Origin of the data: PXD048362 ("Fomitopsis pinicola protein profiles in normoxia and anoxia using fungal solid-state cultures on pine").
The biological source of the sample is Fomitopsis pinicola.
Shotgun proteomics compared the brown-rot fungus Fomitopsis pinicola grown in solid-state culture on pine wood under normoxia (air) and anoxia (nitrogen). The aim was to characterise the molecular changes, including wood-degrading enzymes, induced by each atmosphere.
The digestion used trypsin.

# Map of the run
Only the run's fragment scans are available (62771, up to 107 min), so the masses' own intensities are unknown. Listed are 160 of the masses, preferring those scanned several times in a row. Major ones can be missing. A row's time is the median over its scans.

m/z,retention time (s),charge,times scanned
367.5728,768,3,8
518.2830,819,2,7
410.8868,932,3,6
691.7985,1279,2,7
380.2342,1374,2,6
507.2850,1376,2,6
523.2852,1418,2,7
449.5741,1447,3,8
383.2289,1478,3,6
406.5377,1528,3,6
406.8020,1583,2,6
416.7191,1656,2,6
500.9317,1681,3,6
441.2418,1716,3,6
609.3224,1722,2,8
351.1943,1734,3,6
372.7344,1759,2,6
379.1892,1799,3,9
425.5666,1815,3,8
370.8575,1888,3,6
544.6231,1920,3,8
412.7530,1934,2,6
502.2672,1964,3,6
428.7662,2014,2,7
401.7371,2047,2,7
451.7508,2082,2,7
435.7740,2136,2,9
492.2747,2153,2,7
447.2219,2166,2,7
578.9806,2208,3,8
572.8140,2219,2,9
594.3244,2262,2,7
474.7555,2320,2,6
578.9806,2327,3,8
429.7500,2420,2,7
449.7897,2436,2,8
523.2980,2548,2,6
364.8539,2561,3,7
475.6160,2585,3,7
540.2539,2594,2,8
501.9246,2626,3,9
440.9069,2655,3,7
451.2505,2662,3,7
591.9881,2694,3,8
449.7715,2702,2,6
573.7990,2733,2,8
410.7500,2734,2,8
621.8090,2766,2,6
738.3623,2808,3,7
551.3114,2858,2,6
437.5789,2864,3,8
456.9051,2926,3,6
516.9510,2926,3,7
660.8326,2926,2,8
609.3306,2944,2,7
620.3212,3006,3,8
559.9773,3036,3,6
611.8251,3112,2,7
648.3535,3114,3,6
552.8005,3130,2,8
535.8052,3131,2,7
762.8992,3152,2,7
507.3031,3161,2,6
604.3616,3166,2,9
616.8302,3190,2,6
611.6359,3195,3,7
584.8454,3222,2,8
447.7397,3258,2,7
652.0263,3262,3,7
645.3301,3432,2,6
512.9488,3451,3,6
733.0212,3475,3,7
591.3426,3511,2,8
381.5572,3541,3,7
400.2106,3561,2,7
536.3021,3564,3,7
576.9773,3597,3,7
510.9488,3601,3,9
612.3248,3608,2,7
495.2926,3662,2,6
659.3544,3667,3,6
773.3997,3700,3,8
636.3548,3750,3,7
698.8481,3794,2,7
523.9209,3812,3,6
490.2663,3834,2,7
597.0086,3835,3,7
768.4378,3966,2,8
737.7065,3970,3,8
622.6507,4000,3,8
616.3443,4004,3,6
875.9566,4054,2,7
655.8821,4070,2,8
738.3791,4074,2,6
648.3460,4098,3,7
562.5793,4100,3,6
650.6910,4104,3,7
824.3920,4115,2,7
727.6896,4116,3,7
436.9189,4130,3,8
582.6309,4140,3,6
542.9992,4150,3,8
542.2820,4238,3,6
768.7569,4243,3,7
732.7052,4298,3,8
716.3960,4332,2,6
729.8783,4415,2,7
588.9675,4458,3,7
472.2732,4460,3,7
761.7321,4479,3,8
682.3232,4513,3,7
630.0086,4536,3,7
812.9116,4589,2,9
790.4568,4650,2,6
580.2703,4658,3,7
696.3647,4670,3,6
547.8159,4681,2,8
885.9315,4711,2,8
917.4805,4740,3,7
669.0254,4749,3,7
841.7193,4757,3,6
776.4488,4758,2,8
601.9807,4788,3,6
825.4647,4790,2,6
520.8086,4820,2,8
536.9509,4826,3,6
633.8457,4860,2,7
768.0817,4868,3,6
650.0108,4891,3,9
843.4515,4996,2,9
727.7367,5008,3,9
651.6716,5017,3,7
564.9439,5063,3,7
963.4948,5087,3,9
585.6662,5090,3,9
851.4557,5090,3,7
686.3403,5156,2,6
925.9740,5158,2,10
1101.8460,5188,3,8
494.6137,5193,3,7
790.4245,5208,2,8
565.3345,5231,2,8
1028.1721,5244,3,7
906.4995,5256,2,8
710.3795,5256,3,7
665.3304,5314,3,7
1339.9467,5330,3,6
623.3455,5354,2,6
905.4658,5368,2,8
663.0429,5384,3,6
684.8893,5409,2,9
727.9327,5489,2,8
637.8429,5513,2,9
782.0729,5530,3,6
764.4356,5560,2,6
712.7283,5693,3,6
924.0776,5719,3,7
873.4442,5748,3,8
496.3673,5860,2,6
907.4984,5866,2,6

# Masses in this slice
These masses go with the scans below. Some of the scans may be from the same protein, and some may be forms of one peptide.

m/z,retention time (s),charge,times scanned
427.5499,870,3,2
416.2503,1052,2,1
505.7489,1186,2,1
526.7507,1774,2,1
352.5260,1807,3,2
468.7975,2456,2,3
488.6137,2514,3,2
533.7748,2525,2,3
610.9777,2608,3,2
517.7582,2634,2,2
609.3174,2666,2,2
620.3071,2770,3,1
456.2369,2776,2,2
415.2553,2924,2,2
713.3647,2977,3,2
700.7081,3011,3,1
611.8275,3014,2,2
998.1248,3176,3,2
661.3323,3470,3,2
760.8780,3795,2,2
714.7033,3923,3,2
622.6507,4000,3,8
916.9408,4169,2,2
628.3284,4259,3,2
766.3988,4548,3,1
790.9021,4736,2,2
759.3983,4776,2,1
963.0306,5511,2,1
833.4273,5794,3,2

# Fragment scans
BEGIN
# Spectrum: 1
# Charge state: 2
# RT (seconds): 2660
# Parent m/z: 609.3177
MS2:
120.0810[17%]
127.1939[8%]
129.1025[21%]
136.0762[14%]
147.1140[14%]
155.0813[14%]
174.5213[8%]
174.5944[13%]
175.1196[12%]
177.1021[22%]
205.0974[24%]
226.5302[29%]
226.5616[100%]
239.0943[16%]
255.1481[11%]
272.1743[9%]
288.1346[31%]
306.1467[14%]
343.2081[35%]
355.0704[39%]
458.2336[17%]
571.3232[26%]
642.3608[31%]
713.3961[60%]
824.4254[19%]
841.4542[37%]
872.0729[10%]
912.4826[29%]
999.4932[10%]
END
Leading candidate: GFTAQAALDAPR
P(correct): 0.99
Protein: Gamma-glutamyltranspeptidase (FOMPIDRAFT_98772, S8EFW9, Fomitopsis schrenkii)
Peak identities: Imm-F = 120.0810; y1 = 175.1196; a2 = 177.1021; b2 = 205.0974; y2-NH3 = 255.1481; y2 = 272.1743; b3-H2O = 288.1346; b3 = 306.1467; y3 = 343.2081; y4 = 458.2336; y5 = 571.3232; y6 = 642.3608; y7 = 713.3961; y8-NH3 = 824.4254; y8 = 841.4542; y9 = 912.4826

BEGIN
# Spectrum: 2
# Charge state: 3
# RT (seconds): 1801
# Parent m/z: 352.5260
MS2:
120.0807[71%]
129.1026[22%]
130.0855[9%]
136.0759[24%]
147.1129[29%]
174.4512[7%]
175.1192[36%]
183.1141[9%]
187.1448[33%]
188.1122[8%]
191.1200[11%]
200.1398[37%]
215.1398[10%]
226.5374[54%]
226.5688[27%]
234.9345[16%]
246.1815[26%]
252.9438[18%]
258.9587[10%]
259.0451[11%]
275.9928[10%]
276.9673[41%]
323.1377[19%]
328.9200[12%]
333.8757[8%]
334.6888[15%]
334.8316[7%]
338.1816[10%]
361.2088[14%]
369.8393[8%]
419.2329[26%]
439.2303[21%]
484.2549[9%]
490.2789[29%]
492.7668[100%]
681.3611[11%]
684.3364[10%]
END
Leading candidate: AFRLETYR
P(correct): 0.99
Protein: NAD-specific glutamate dehydrogenase (FOMPIDRAFT_1023833, S8E6H1, Fomitopsis schrenkii)
Peak identities: Imm-F = 120.0807; Imm-Y = 136.0759; y1 = 175.1192; b3++ = 188.1122; a2 = 191.1200; y2 = 338.1816; y6++ = 419.2329; y3 = 439.2303; y7-NH3++ = 484.2549; y7++ = 492.7668; y5 = 681.3611

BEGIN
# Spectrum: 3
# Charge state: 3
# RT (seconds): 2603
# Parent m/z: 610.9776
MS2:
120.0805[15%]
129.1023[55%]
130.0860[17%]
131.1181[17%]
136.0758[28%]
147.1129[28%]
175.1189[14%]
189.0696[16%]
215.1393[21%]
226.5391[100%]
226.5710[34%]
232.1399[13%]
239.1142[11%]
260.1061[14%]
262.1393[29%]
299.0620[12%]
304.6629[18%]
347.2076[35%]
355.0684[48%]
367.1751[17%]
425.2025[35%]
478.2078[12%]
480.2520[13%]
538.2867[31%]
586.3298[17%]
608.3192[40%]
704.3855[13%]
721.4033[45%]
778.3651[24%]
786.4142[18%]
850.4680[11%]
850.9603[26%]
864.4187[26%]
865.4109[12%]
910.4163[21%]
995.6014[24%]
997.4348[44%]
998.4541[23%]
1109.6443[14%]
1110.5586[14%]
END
Leading candidate: LQTHQILSDQELYDK
P(correct): 0.99
Protein: NAD-specific glutamate dehydrogenase (FOMPIDRAFT_1023833, S8E6H1, Fomitopsis schrenkii)
Peak identities: y1-H2O = 129.1023; y1-NH3 = 130.0860; Imm-Y = 136.0758; y1 = 147.1129; y2 = 262.1393; b5++ = 304.6629; internal-QTH = 367.1751; y3 = 425.2025; b4 = 480.2520; y4 = 538.2867; b5 = 608.3192; b6-NH3 = 704.3855; b6 = 721.4033; y6-NH3 = 778.3651; y7 = 910.4163; y8 = 997.4348

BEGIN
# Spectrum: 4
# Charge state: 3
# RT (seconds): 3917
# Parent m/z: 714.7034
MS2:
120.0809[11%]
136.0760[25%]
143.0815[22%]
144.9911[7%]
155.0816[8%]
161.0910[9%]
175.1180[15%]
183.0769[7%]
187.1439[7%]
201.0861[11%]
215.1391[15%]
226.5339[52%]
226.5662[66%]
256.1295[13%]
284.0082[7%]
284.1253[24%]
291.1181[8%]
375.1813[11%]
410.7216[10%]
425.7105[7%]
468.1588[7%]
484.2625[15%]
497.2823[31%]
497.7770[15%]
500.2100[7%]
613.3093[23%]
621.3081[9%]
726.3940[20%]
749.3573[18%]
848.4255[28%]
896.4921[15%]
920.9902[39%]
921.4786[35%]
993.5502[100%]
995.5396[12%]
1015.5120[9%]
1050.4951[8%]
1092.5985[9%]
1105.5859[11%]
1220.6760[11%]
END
Leading candidate: [+42.0106]-ASTPTDGHLQVPGLLEATHR
P(correct): 0.99
Protein: NAD-specific glutamate dehydrogenase (FOMPIDRAFT_1023833, S8E6H1, Fomitopsis schrenkii)
Peak identities: internal-PG = 155.0816; y1 = 175.1180; b2-H2O = 183.0769; b2 = 201.0861; b3-H2O = 284.1253; y4 = 484.2625; y9++ = 497.2823; y5 = 613.3093; y6 = 726.3940; y8 = 896.4921; y17++ = 920.9902; y9 = 993.5502; b10 = 1050.4951; y10 = 1092.5985; y11 = 1220.6760

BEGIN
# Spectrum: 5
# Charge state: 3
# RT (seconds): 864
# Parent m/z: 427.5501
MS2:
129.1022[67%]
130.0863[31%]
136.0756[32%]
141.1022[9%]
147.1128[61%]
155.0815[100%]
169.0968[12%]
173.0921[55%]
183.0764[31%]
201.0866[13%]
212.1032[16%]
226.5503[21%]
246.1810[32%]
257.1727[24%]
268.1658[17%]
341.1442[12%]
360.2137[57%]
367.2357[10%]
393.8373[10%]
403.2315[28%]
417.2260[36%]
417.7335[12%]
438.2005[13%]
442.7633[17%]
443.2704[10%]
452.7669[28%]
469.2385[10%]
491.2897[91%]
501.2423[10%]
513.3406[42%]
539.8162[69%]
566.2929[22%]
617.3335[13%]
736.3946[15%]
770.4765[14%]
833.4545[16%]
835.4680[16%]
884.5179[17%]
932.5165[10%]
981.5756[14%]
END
Leading candidate: NRETYSINQR
P(correct): 0.90
Protein: NAD-specific glutamate dehydrogenase (FOMPIDRAFT_1023833, S8E6H1, Fomitopsis schrenkii)
Peak identities: Imm-Y = 136.0756; y3 = 417.2260; b4 = 501.2423; y5 = 617.3335
Another precursor seems to contribute: EAPPNEKPAVVK (3+, m/z 426.91): y1 = 147.1128; b2 = 201.0866; y2 = 246.1810; y5 = 513.3406; y7 = 770.4765; y8 = 884.5179; y9 = 981.5756

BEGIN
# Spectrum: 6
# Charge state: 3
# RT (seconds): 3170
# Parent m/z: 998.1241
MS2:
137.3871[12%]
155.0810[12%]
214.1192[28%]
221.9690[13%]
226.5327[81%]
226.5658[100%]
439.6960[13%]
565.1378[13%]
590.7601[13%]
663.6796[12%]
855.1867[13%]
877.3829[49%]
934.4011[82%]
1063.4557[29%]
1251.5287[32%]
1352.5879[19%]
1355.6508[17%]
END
Leading candidate: VNEDGATFIHTSTPGLTSTEGPGATC[+57.0215]ESR
P(correct): 0.60
Protein: NAD-specific glutamate dehydrogenase (FOMPIDRAFT_1023833, S8E6H1, Fomitopsis schrenkii), if the peptide is right
Peak identities: internal-PG = 155.0810; b2 = 214.1192; y8 = 877.3829; y9 = 934.4011; y10 = 1063.4557; y12 = 1251.5287; y13 = 1352.5879

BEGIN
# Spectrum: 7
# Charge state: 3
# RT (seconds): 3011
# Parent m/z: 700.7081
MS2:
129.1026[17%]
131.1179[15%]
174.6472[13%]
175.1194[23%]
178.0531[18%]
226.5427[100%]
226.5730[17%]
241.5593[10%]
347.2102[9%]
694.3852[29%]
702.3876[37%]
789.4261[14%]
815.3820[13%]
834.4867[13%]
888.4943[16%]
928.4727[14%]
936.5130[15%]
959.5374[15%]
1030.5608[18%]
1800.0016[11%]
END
Leading candidate: LQTHQILSDQELYDKIR
P(correct): 0.90
Protein: NAD-specific glutamate dehydrogenase (FOMPIDRAFT_1023833, S8E6H1, Fomitopsis schrenkii)
Peak identities: y1 = 175.1194; y5 = 694.3852; b7 = 834.4867; y7 = 936.5130

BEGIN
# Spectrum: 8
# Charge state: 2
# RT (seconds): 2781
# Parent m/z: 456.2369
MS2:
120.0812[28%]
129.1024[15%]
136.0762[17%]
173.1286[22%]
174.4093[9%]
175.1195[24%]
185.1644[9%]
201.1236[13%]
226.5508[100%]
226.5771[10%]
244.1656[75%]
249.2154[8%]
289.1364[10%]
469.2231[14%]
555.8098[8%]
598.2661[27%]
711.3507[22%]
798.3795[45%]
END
Leading candidate: LSIEYMR
P(correct): 0.99
Protein: Gamma-glutamyltranspeptidase (FOMPIDRAFT_98772, S8EFW9, Fomitopsis schrenkii)
Peak identities: Imm-Y = 136.0762; a2 = 173.1286; y1 = 175.1195; b2 = 201.1236; y2-NH3 = 289.1364; y3 = 469.2231; y4 = 598.2661; y5 = 711.3507; y6 = 798.3795

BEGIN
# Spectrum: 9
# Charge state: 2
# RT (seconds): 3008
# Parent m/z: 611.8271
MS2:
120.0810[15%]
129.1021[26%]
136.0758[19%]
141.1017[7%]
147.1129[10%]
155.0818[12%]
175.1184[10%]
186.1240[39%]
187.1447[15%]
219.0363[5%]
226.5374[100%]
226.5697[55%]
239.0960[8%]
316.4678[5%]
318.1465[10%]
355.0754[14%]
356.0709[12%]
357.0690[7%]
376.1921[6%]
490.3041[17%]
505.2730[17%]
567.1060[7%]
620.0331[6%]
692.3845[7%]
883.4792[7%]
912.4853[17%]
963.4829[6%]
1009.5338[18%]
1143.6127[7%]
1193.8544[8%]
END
Leading candidate: NVPGYTTPVFK
P(correct): 0.99
Protein: NAD-specific glutamate dehydrogenase (FOMPIDRAFT_1023833, S8E6H1, Fomitopsis schrenkii)
Peak identities: Imm-F = 120.0810; y1-H2O = 129.1021; Imm-Y = 136.0758; y1 = 147.1129; a2 = 186.1240; internal-PGY = 318.1465; y4 = 490.3041; y9++ = 505.2730; y8 = 912.4853; y9 = 1009.5338

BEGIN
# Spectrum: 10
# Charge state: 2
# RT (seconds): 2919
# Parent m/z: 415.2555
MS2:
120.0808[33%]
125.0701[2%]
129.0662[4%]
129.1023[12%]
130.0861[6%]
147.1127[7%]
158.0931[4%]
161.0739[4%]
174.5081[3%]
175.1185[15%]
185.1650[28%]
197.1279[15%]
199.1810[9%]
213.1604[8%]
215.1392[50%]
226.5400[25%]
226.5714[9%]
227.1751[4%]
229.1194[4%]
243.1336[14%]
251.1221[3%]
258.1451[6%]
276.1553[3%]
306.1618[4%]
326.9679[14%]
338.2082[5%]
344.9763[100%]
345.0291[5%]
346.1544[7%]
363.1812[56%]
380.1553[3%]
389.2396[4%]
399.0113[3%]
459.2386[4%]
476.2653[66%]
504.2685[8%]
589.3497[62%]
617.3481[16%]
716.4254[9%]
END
Leading candidate: LVIDLEK
P(correct): 0.99
Protein: NAD-specific glutamate dehydrogenase (FOMPIDRAFT_1023833, S8E6H1, Fomitopsis schrenkii)
Peak identities: y1-H2O = 129.1023; y1-NH3 = 130.0861; y1 = 147.1127; a2 = 185.1650; b2 = 213.1604; y2-H2O = 258.1451; y2 = 276.1553; y3 = 389.2396; y4 = 504.2685; y5 = 617.3481; y6 = 716.4254

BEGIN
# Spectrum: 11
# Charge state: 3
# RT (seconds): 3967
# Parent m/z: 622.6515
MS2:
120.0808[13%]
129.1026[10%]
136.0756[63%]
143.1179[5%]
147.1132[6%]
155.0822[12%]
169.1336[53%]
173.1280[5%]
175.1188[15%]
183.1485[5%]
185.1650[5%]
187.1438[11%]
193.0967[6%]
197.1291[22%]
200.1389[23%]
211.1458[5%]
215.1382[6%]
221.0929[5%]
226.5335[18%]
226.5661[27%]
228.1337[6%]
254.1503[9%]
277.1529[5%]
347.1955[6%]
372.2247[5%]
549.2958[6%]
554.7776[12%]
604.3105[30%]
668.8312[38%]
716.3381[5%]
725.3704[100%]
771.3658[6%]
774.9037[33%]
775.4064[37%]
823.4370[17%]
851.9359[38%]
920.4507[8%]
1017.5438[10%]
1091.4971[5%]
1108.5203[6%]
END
Leading candidate: YGPVIEVFEVEGSRER
P(correct): 0.99
Protein: NAD-specific glutamate dehydrogenase (FOMPIDRAFT_1023833, S8E6H1, Fomitopsis schrenkii)
Peak identities: Imm-F = 120.0808; Imm-Y = 136.0756; internal-GP = 155.0822; internal-PV-CO = 169.1336; y1 = 175.1188; a2 = 193.0967; internal-PV = 197.1291; b2 = 221.0929; internal-GPV = 254.1503; y9++ = 554.7776; y5 = 604.3105; y11++ = 668.8312; y6-NH3 = 716.3381; y12++ = 725.3704; y13++ = 774.9037; y13++ isotope = 775.4064; y14++ = 823.4370; y15++ = 851.9359; y9-NH3 = 1091.4971; y9 = 1108.5203

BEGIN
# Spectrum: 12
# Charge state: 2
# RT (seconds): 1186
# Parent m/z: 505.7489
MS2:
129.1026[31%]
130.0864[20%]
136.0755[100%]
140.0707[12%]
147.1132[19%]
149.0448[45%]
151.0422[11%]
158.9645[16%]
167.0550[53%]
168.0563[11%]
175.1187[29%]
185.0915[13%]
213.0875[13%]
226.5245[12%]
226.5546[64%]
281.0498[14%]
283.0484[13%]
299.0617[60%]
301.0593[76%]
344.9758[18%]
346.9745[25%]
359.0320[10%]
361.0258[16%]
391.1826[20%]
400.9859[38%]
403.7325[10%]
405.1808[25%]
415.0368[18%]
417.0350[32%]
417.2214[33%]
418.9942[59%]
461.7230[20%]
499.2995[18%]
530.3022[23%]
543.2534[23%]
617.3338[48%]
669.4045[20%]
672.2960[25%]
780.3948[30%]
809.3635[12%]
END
Leading candidate: ETYSINQR
P(correct): 0.99
Protein: NAD-specific glutamate dehydrogenase (FOMPIDRAFT_1023833, S8E6H1, Fomitopsis schrenkii)
Peak identities: Imm-Y = 136.0755; y1 = 175.1187; b2-H2O = 213.0875; y3 = 417.2214; y4 = 530.3022; y5 = 617.3338; y6 = 780.3948

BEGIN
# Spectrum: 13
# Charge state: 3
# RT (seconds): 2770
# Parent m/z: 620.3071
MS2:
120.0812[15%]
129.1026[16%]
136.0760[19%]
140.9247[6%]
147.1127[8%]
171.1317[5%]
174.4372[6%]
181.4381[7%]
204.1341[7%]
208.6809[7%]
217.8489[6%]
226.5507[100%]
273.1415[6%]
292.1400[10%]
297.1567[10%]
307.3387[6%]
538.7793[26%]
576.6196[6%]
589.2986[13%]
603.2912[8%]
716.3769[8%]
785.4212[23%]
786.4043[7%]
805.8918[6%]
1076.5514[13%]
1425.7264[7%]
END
Leading candidate: GSNFYLTPGHPNALEGGK
P(correct): 0.90
Protein: Gamma-glutamyltranspeptidase (FOMPIDRAFT_98772, S8EFW9, Fomitopsis schrenkii)
Peak identities: Imm-F = 120.0812; y1-H2O = 129.1026; Imm-Y = 136.0760; y1 = 147.1127; y2 = 204.1341; internal-PGH = 292.1400; y11++ = 538.7793; y12++ = 589.2986; y8 = 785.4212; y11 = 1076.5514

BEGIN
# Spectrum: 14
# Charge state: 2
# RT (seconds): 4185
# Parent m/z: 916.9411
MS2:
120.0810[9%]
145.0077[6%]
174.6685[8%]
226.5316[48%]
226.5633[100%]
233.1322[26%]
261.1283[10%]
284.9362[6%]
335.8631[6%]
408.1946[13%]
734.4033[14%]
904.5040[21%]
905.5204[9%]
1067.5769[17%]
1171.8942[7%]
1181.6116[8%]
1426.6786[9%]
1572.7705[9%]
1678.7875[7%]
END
Leading candidate: M[+15.9949]LFDENYGLASTQSLK
P(correct): 0.90
Protein: NAD-specific glutamate dehydrogenase (FOMPIDRAFT_1023833, S8E6H1, Fomitopsis schrenkii)
Peak identities: Imm-F = 120.0810; a2 = 233.1322; b2 = 261.1283; b3 = 408.1946; y7 = 734.4033; y9 = 904.5040; y10 = 1067.5769; y11 = 1181.6116; y14 = 1572.7705

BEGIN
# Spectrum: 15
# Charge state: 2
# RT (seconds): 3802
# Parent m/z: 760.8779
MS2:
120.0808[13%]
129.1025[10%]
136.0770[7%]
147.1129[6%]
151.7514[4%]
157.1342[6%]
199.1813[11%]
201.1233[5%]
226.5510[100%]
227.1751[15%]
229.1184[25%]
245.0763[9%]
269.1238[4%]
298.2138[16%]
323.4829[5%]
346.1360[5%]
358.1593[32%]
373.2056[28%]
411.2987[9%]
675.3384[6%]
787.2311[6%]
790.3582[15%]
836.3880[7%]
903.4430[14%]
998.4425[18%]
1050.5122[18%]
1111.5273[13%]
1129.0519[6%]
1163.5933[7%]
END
Leading candidate: IDELFLDNSTPEK
P(correct): 0.99
Protein: NAD-specific glutamate dehydrogenase (FOMPIDRAFT_1023833, S8E6H1, Fomitopsis schrenkii)
Peak identities: Imm-F = 120.0808; y1-H2O = 129.1025; y1 = 147.1129; a2 = 201.1233; b2 = 229.1184; internal-DE = 245.0763; b3 = 358.1593; y3 = 373.2056; y7 = 790.3582; y8 = 903.4430; y9 = 1050.5122; y10 = 1163.5933

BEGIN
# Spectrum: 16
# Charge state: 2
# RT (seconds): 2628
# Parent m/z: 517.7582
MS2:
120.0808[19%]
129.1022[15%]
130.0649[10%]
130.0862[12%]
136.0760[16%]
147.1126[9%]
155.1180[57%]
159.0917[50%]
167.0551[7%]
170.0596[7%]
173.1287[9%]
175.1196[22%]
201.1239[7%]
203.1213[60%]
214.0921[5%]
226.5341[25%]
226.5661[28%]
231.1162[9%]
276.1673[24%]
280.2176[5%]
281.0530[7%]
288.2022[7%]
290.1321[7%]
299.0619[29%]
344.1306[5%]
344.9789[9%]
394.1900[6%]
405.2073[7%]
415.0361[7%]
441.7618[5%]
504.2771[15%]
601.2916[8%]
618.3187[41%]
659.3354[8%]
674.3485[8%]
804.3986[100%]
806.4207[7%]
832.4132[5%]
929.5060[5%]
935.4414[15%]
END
Leading candidate: VMWNVETR
P(correct): 0.99
Protein: NAD-specific glutamate dehydrogenase (FOMPIDRAFT_1023833, S8E6H1, Fomitopsis schrenkii)
Peak identities: Imm-W = 159.0917; y1 = 175.1196; a2 = 203.1213; b2 = 231.1162; y2 = 276.1673; y6-NH3++ = 394.1900; y3 = 405.2073; y4 = 504.2771; y5-NH3 = 601.2916; y5 = 618.3187; y6 = 804.3986; y7 = 935.4414

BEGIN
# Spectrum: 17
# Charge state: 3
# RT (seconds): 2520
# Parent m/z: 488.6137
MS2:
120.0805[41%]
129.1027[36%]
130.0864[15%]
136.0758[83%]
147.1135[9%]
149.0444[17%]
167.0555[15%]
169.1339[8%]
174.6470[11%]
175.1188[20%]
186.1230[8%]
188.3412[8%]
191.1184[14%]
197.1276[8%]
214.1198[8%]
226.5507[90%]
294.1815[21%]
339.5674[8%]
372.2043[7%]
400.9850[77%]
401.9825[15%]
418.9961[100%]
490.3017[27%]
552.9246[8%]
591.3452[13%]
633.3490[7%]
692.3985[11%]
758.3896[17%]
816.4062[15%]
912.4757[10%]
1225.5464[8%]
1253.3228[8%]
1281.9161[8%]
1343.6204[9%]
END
Relative to scan 9, the neutral mass is about 241.18 Da heavier. Shared peaks include scan 9's y1, y4 and y8.
Leading candidate: IKNVPGYTTPVFK
P(correct): 0.99
Protein: NAD-specific glutamate dehydrogenase (FOMPIDRAFT_1023833, S8E6H1, Fomitopsis schrenkii)
Peak identities: Imm-F = 120.0805; y1-H2O = 129.1027; y1-NH3 = 130.0864; Imm-Y = 136.0758; y1 = 147.1135; y3++ = 197.1276; y2 = 294.1815; y4 = 490.3017; y5 = 591.3452; y6 = 692.3985; y8 = 912.4757

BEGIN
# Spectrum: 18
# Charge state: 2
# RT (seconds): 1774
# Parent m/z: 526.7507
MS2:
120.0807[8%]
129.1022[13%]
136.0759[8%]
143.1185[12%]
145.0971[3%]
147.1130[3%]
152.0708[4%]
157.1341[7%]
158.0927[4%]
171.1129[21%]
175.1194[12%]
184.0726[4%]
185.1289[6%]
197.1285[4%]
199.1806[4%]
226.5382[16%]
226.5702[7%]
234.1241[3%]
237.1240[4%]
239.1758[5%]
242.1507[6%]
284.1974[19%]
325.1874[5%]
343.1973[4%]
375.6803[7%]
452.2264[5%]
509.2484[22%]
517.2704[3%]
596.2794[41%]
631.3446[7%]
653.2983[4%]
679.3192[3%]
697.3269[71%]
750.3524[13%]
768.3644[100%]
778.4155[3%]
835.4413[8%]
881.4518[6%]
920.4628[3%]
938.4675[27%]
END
Leading candidate: GC[+57.0215]GFTLQNR
P(correct): 0.90
Protein: Gamma-glutamyltranspeptidase (FOMPIDRAFT_98772, S8EFW9, Fomitopsis schrenkii)
Peak identities: Imm-F = 120.0807; y1-NH3 = 158.0927; y1 = 175.1194; y5 = 631.3446; y6 = 778.4155; y7 = 835.4413
Another precursor seems to contribute: LGIATSGGGYR (2+, m/z 526.28): b2 = 171.1129; b3 = 284.1974; y4 = 452.2264; y5 = 509.2484; y6 = 596.2794; y7 = 697.3269; y8 = 768.3644; y9 = 881.4518; y10 = 938.4675

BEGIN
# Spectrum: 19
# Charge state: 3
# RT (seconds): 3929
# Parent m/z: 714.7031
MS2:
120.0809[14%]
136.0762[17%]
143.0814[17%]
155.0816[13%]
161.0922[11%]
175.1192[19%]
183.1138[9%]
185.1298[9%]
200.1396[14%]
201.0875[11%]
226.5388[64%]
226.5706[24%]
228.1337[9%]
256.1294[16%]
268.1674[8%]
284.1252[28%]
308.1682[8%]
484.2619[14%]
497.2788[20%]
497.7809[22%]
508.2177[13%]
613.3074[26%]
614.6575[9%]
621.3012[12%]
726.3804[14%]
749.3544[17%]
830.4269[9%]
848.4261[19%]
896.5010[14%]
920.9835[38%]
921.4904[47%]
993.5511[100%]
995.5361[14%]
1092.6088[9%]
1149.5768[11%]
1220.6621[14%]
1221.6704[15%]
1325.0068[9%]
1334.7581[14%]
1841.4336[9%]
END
The same precursor as scan 4 and at about the same time. Shared peaks include scan 4's y5, y6, y8, y9, y9++, y10, y11 and y17++.
Leading candidate: [+42.0106]-ASTPTDGHLQVPGLLEATHR
P(correct): 0.99
Protein: NAD-specific glutamate dehydrogenase (FOMPIDRAFT_1023833, S8E6H1, Fomitopsis schrenkii)
Peak identities: internal-PG = 155.0816; y1 = 175.1192; internal-QV-CO = 200.1396; b2 = 201.0875; internal-QV = 228.1337; internal-PGL = 268.1674; b3-H2O = 284.1252; y4 = 484.2619; y9++ = 497.2788; y9++ isotope = 497.7809; internal-PTDGH = 508.2177; y5 = 613.3074; internal-PTDGHL = 621.3012; y6 = 726.3804; y8 = 896.5010; y17++ = 920.9835; y17++ isotope = 921.4904; y9 = 993.5511; y10 = 1092.6088; y11 = 1220.6621; y11 isotope = 1221.6704

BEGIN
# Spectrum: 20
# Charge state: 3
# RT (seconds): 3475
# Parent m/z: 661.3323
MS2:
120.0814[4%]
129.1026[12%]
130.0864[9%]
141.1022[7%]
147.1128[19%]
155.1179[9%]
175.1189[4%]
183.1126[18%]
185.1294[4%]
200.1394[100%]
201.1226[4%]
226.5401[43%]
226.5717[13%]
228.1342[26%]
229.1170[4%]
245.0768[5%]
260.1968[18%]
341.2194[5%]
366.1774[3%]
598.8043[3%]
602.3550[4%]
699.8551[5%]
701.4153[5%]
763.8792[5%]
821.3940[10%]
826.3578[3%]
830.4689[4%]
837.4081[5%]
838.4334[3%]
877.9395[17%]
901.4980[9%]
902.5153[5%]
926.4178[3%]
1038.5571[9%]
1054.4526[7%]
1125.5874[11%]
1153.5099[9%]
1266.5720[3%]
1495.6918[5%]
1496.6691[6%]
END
Leading candidate: NILDESNASHAEVLNDIK
P(correct): 0.99
Protein: NAD-specific glutamate dehydrogenase (FOMPIDRAFT_1023833, S8E6H1, Fomitopsis schrenkii)
Peak identities: y1-H2O = 129.1026; y1-NH3 = 130.0864; y1 = 147.1128; a2 = 200.1394; internal-LD-CO = 201.1226; b2 = 228.1342; internal-LD = 229.1170; internal-DE = 245.0768; y2 = 260.1968; b3 = 341.2194; y5 = 602.3550; y6 = 701.4153; y14++ = 763.8792; y15++ = 821.3940; y7 = 830.4689; y16++ = 877.9395; y8 = 901.4980; b9-H2O = 926.4178; y9 = 1038.5571; y10 = 1125.5874

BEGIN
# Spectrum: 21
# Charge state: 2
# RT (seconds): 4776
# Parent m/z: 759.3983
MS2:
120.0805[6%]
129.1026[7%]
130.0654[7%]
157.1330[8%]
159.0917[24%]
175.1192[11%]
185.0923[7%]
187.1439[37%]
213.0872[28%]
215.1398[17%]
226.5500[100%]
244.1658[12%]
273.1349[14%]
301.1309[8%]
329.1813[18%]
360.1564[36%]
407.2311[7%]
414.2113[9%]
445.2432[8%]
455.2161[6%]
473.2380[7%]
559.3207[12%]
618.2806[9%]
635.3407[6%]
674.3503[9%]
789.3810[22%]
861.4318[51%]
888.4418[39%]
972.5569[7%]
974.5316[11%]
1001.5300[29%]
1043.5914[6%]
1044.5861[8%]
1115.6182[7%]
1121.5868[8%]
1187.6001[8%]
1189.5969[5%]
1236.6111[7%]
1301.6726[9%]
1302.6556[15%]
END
Leading candidate: LAPDFLPEVEYPK
P(correct): 0.99
Protein: NAD-specific glutamate dehydrogenase (FOMPIDRAFT_1023833, S8E6H1, Fomitopsis schrenkii)
Peak identities: Imm-F = 120.0805; y1-H2O = 129.1026; a2 = 157.1330; y2 = 244.1658; y3 = 407.2311; y5 = 635.3407; y7 = 861.4318; y8 = 974.5316; y9 = 1121.5868; y10 = 1236.6111
Another precursor seems to contribute: TINWLVDDAEIAR (2+, m/z 758.39): y1 = 175.1192; b2 = 215.1398; b3 = 329.1813; y5 = 559.3207; y6 = 674.3503; y8 = 888.4418; y9 = 1001.5300; y10 = 1187.6001

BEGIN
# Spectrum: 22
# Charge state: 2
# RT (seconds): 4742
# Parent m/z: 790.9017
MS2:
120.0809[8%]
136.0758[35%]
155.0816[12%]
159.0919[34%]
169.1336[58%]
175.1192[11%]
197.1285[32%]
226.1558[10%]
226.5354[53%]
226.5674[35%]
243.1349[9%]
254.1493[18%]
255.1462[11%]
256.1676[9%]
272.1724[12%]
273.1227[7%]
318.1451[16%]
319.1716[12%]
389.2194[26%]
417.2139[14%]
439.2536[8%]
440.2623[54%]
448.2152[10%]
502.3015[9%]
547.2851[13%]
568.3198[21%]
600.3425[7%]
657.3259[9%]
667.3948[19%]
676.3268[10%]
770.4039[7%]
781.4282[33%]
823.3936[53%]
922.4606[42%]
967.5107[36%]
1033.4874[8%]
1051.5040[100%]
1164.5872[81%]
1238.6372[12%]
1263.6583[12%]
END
Relative to scan 11, this peptide measures about 285.14 Da lighter. Recurring here: that scan's y1. Moved by the same mass: that scan's y5 to 319.1716 (y3 here), y9 to 823.3936 (y7 here).
Leading candidate: YGPVIEVFEVEGSR
P(correct): 0.99
Protein: NAD-specific glutamate dehydrogenase (FOMPIDRAFT_1023833, S8E6H1, Fomitopsis schrenkii)
Peak identities: Imm-F = 120.0809; Imm-Y = 136.0758; internal-GP = 155.0816; internal-PV-CO = 169.1336; y1 = 175.1192; internal-PV = 197.1285; internal-IE = 243.1349; internal-GPV = 254.1493; b3 = 318.1451; y3 = 319.1716; a4 = 389.2194; b4 = 417.2139; internal-PVIE = 439.2536; y4 = 448.2152; y5 = 547.2851; y6 = 676.3268; y7 = 823.3936; y8 = 922.4606; y9-H2O = 1033.4874; y9 = 1051.5040; y10 = 1164.5872; y11 = 1263.6583
Another precursor seems to contribute: AALESGQLAGYAGDVWNVQPAPR (3+, m/z 790.73): b3 = 256.1676; y2 = 272.1724; y4 = 440.2623; y5 = 568.3198; b8 = 770.4039; y7 = 781.4282; y8 = 967.5107

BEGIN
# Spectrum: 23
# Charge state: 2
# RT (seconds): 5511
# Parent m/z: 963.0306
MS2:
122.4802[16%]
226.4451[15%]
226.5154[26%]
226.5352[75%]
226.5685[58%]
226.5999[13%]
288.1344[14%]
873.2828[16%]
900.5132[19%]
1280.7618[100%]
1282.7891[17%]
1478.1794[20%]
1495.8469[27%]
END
Leading candidate: GMVAASQPLAVEAGLEILR
P(correct): 0.60
Protein: Gamma-glutamyltranspeptidase (FOMPIDRAFT_98772, S8EFW9, Fomitopsis schrenkii), if the peptide is right
Peak identities: b3 = 288.1344; y8 = 900.5132; y12 = 1280.7618; y14 = 1495.8469

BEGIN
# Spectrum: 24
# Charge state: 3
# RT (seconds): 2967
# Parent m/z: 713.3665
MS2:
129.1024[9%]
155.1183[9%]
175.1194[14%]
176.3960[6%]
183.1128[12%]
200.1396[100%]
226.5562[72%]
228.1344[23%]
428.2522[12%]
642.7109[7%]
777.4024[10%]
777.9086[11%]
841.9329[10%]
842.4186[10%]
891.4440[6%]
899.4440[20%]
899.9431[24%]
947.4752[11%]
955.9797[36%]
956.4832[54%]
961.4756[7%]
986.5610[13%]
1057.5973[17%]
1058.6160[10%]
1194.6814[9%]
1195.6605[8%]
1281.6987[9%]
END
Relative to scan 20, the neutral mass is about 156.10 Da heavier. The peaks in common include scan 20's b2. Shifted by that mass, divided by the ion's charge: that scan's y7 to 986.5610 (y8 here), y8 to 1057.5973 (y9 here), y9 to 1194.6814 (y10 here), y10 to 1281.6987 (y11 here), y14++ to 841.9329 (y15++ here).
Leading candidate: NILDESNASHAEVLNDIKR
P(correct): 0.99
Protein: NAD-specific glutamate dehydrogenase (FOMPIDRAFT_1023833, S8E6H1, Fomitopsis schrenkii)
Peak identities: y1 = 175.1194; a2 = 200.1396; b2 = 228.1344; y14++ = 777.4024; y14++ isotope = 777.9086; y15++ = 841.9329; y16++ = 899.4440; y16++ isotope = 899.9431; y17-NH3++ = 947.4752; y17++ = 955.9797; y17++ isotope = 956.4832; y8 = 986.5610; y9 = 1057.5973; y10 = 1194.6814; y11 = 1281.6987

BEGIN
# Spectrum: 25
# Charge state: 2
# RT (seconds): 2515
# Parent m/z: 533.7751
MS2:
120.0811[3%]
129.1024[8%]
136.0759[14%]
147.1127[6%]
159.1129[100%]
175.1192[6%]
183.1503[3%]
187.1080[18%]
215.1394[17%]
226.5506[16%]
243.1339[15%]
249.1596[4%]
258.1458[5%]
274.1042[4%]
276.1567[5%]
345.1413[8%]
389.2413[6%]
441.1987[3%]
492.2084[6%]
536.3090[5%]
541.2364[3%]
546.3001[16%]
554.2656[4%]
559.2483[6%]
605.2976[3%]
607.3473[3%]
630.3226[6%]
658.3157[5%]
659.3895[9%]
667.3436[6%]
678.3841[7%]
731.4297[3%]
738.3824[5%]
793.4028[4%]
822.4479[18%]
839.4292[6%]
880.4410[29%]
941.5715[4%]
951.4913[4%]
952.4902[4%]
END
Leading candidate: SVSDAAFLEK
P(correct): 0.99
Protein: NAD-specific glutamate dehydrogenase (FOMPIDRAFT_1023833, S8E6H1, Fomitopsis schrenkii)
Peak identities: Imm-F = 120.0811; y1-H2O = 129.1024; y1 = 147.1127; a2 = 159.1129; b2 = 187.1080; y2-H2O = 258.1458; internal-SDA = 274.1042; y2 = 276.1567; internal-SDAA = 345.1413; y3 = 389.2413; y4 = 536.3090; y5 = 607.3473; y6 = 678.3841; y7 = 793.4028; y8 = 880.4410
Another precursor seems to contribute: LEYLSANVR (2+, m/z 532.79): y1 = 175.1192; b2 = 243.1339; y5 = 546.3001; y6 = 659.3895; y7 = 822.4479; y8 = 951.4913

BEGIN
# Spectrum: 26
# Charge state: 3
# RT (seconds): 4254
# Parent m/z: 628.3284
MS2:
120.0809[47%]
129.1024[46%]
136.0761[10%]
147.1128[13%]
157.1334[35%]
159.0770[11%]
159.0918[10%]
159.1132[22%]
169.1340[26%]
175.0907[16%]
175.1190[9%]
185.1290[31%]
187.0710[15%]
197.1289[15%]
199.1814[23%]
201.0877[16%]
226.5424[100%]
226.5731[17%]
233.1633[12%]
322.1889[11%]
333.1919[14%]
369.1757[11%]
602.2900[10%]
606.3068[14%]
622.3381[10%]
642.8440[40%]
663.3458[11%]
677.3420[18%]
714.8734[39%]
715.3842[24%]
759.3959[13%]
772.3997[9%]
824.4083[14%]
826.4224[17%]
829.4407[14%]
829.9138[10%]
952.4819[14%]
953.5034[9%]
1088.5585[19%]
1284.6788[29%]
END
Leading candidate: LAEEGVPVSEIHAFAWK
P(correct): 0.90
Protein: Gamma-glutamyltranspeptidase (FOMPIDRAFT_98772, S8EFW9, Fomitopsis schrenkii)
Peak identities: Imm-F = 120.0809; y1-H2O = 129.1024; y1 = 147.1128; a2 = 157.1334; Imm-W = 159.0918; b2 = 185.1290; internal-IHA = 322.1889; y2 = 333.1919; y5 = 622.3381; y11++ = 642.8440; internal-PVSEIH = 663.3458; y6 = 759.3959; y9 = 1088.5585; y11 = 1284.6788

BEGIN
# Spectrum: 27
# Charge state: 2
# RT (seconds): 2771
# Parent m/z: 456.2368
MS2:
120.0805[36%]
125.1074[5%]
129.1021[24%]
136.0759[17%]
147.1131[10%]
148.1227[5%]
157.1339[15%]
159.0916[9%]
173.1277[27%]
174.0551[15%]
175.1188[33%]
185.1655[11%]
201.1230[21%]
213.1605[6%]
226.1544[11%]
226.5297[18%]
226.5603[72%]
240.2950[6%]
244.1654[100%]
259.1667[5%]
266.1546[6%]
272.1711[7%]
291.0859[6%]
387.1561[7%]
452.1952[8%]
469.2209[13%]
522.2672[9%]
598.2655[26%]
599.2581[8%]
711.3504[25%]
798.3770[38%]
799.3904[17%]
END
The same precursor as scan 8 and at about the same time. Recurring here: that scan's b2, y1, y3, y4, y5 and y6.
Leading candidate: LSIEYMR
P(correct): 0.99
Protein: Gamma-glutamyltranspeptidase (FOMPIDRAFT_98772, S8EFW9, Fomitopsis schrenkii)
Peak identities: Imm-Y = 136.0759; a2 = 173.1277; y1 = 175.1188; b2 = 201.1230; y3-NH3 = 452.1952; y3 = 469.2209; y4 = 598.2655; y5 = 711.3504; y6 = 798.3770

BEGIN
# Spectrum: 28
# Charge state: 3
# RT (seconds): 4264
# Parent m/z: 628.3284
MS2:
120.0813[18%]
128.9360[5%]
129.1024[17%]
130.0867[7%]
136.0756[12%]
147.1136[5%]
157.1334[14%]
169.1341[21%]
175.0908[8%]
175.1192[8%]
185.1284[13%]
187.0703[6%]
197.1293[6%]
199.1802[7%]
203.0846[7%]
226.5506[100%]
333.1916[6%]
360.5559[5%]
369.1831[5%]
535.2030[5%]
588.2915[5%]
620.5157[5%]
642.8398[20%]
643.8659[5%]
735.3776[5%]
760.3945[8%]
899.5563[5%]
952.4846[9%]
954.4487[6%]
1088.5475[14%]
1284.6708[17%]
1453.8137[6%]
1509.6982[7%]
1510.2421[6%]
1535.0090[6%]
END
The same precursor as scan 26 and at about the same time. The peaks in common include that scan's b2, y1, y2, y9, y11 and y11++.
Leading candidate: LAEEGVPVSEIHAFAWK
P(correct): 0.90
Protein: Gamma-glutamyltranspeptidase (FOMPIDRAFT_98772, S8EFW9, Fomitopsis schrenkii)
Peak identities: Imm-F = 120.0813; y1-H2O = 129.1024; y1-NH3 = 130.0867; y1 = 147.1136; a2 = 157.1334; b2 = 185.1284; y2 = 333.1916; y11++ = 642.8398; y9 = 1088.5475; y11 = 1284.6708

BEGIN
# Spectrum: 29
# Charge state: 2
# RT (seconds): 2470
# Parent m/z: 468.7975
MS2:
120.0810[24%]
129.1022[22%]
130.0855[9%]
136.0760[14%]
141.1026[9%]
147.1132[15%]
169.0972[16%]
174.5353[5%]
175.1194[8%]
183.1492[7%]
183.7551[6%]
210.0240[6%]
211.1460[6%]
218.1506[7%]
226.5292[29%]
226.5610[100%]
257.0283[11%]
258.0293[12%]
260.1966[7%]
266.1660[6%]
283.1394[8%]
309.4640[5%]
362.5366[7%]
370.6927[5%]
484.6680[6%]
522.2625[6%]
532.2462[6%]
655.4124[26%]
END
Leading candidate: APLPGQIIK
P(correct): 0.85
Protein: Gamma-glutamyltranspeptidase (FOMPIDRAFT_98772, S8EFW9, Fomitopsis schrenkii)
Peak identities: y1-H2O = 129.1022; y1-NH3 = 130.0855; a2 = 141.1026; y1 = 147.1132; b2 = 169.0972; y2 = 260.1966; internal-PGQ = 283.1394; y6 = 655.4124

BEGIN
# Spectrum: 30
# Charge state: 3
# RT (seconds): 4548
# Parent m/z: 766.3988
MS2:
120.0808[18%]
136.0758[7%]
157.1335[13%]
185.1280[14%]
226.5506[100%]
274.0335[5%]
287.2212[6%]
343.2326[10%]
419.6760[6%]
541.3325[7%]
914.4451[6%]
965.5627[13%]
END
Leading candidate: LAFADSQHFVTDPDVLPTPVK
P(correct): 0.60
Protein: Gamma-glutamyltranspeptidase (FOMPIDRAFT_98772, S8EFW9, Fomitopsis schrenkii), if the peptide is right
Peak identities: Imm-F = 120.0808; a2 = 157.1335; b2 = 185.1280; y3 = 343.2326; y5 = 541.3325; y9 = 965.5627

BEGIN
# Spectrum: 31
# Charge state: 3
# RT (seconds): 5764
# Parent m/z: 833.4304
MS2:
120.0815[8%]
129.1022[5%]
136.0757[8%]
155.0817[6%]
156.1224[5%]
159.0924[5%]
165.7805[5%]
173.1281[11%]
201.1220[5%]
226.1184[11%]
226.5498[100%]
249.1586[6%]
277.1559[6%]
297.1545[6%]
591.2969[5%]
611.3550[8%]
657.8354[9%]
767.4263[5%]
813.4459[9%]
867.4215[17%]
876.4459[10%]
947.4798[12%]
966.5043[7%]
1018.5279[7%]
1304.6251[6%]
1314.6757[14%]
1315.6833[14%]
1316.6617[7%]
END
Leading candidate: SIPGTDLNSVTVPGAAAAWVDTVEK
P(correct): 0.90
Protein: Gamma-glutamyltranspeptidase (FOMPIDRAFT_98772, S8EFW9, Fomitopsis schrenkii)
Peak identities: y1-H2O = 129.1022; Imm-W = 159.0924; a2 = 173.1281; b2 = 201.1220; internal-PGA = 226.1184; internal-PGAA = 297.1545; y5 = 591.2969; y13++ = 657.8354; b9-H2O = 867.4215; y7 = 876.4459; y8 = 947.4798; y9 = 1018.5279; y13 = 1314.6757; y13 isotope = 1315.6833

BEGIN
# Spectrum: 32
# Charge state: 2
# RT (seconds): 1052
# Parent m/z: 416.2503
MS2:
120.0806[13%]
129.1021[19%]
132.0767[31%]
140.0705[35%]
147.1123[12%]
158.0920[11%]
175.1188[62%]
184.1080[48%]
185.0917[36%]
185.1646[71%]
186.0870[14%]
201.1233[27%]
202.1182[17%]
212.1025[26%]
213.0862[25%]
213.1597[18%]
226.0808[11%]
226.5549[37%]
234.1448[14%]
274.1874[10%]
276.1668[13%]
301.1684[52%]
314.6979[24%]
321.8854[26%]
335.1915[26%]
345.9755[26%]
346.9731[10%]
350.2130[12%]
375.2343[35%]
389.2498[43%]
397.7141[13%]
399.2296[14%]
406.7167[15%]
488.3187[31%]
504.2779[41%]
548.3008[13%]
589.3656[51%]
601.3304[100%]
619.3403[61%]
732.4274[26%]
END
Leading candidate: VLANVTSK
P(correct): 0.99
Protein: NAD-specific glutamate dehydrogenase (FOMPIDRAFT_1023833, S8E6H1, Fomitopsis schrenkii)
Peak identities: y1-H2O = 129.1021; y1 = 147.1123; a2 = 185.1646; b2 = 213.1597; y2 = 234.1448; y6-H2O++ = 301.1684; y3 = 335.1915; y5 = 548.3008; y6-H2O = 601.3304; y6 = 619.3403; y7 = 732.4274

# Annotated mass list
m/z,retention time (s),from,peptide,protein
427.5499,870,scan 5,NRETYSINQR,NAD-specific glutamate dehydrogenase (S8E6H1)
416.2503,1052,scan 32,VLANVTSK,NAD-specific glutamate dehydrogenase (S8E6H1)
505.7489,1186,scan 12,ETYSINQR,NAD-specific glutamate dehydrogenase (S8E6H1)
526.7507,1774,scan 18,GC[+57.0215]GFTLQNR,Gamma-glutamyltranspeptidase (S8EFW9)
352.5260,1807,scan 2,AFRLETYR,NAD-specific glutamate dehydrogenase (S8E6H1)
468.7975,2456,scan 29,APLPGQIIK,Gamma-glutamyltranspeptidase (S8EFW9)
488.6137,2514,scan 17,IKNVPGYTTPVFK,NAD-specific glutamate dehydrogenase (S8E6H1)
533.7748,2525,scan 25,SVSDAAFLEK,NAD-specific glutamate dehydrogenase (S8E6H1)
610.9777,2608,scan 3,LQTHQILSDQELYDK,NAD-specific glutamate dehydrogenase (S8E6H1)
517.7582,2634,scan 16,VMWNVETR,NAD-specific glutamate dehydrogenase (S8E6H1)
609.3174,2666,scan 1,GFTAQAALDAPR,Gamma-glutamyltranspeptidase (S8EFW9)
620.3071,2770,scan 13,GSNFYLTPGHPNALEGGK,Gamma-glutamyltranspeptidase (S8EFW9)
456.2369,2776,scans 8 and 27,LSIEYMR,Gamma-glutamyltranspeptidase (S8EFW9)
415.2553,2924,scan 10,LVIDLEK,NAD-specific glutamate dehydrogenase (S8E6H1)
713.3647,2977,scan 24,NILDESNASHAEVLNDIKR,NAD-specific glutamate dehydrogenase (S8E6H1)
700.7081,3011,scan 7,LQTHQILSDQELYDKIR,NAD-specific glutamate dehydrogenase (S8E6H1)
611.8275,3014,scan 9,NVPGYTTPVFK,NAD-specific glutamate dehydrogenase (S8E6H1)
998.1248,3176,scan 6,VNEDGATFIHTSTPGLTSTEGPGATC[+57.0215]ESR (uncertain),"NAD-specific glutamate dehydrogenase (S8E6H1), if the peptide is right"
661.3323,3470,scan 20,NILDESNASHAEVLNDIK,NAD-specific glutamate dehydrogenase (S8E6H1)
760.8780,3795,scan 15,IDELFLDNSTPEK,NAD-specific glutamate dehydrogenase (S8E6H1)
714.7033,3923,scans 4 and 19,[+42.0106]-ASTPTDGHLQVPGLLEATHR,NAD-specific glutamate dehydrogenase (S8E6H1)
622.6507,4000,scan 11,YGPVIEVFEVEGSRER,NAD-specific glutamate dehydrogenase (S8E6H1)
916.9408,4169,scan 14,M[+15.9949]LFDENYGLASTQSLK,NAD-specific glutamate dehydrogenase (S8E6H1)
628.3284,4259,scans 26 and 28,LAEEGVPVSEIHAFAWK,Gamma-glutamyltranspeptidase (S8EFW9)
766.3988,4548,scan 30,LAFADSQHFVTDPDVLPTPVK (uncertain),"Gamma-glutamyltranspeptidase (S8EFW9), if the peptide is right"
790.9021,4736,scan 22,YGPVIEVFEVEGSR,NAD-specific glutamate dehydrogenase (S8E6H1)
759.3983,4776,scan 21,LAPDFLPEVEYPK,NAD-specific glutamate dehydrogenase (S8E6H1)
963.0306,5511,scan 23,GMVAASQPLAVEAGLEILR (uncertain),"Gamma-glutamyltranspeptidase (S8EFW9), if the peptide is right"
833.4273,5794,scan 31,SIPGTDLNSVTVPGAAAAWVDTVEK,Gamma-glutamyltranspeptidase (S8EFW9)

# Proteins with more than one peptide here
- Scans 1, 8, 13, 18, 26, 27, 28, 29 and 31: 7 peptides of Gamma-glutamyltranspeptidase (FOMPIDRAFT_98772, S8EFW9, Fomitopsis schrenkii). These scans cover residues 103-109, 117-141, 159-175, 197-205, 407-433 and 476-487 of its 583 residues. Scans 23 and 30 may belong here too.
- Scans 2, 3, 4, 5, 7, 9, 10, 11, 12, 14, 15, 16, 17, 19, 20, 21, 22, 24, 25 and 32: 19 peptides of NAD-specific glutamate dehydrogenase (FOMPIDRAFT_1023833, S8E6H1, Fomitopsis schrenkii). These scans cover residues 2-34, 43-50, 107-113, 143-163, 200-209, 221-244, 367-385, 437-453, 492-504 and 539-564 of its 1025 residues. Scan 6 may belong here too.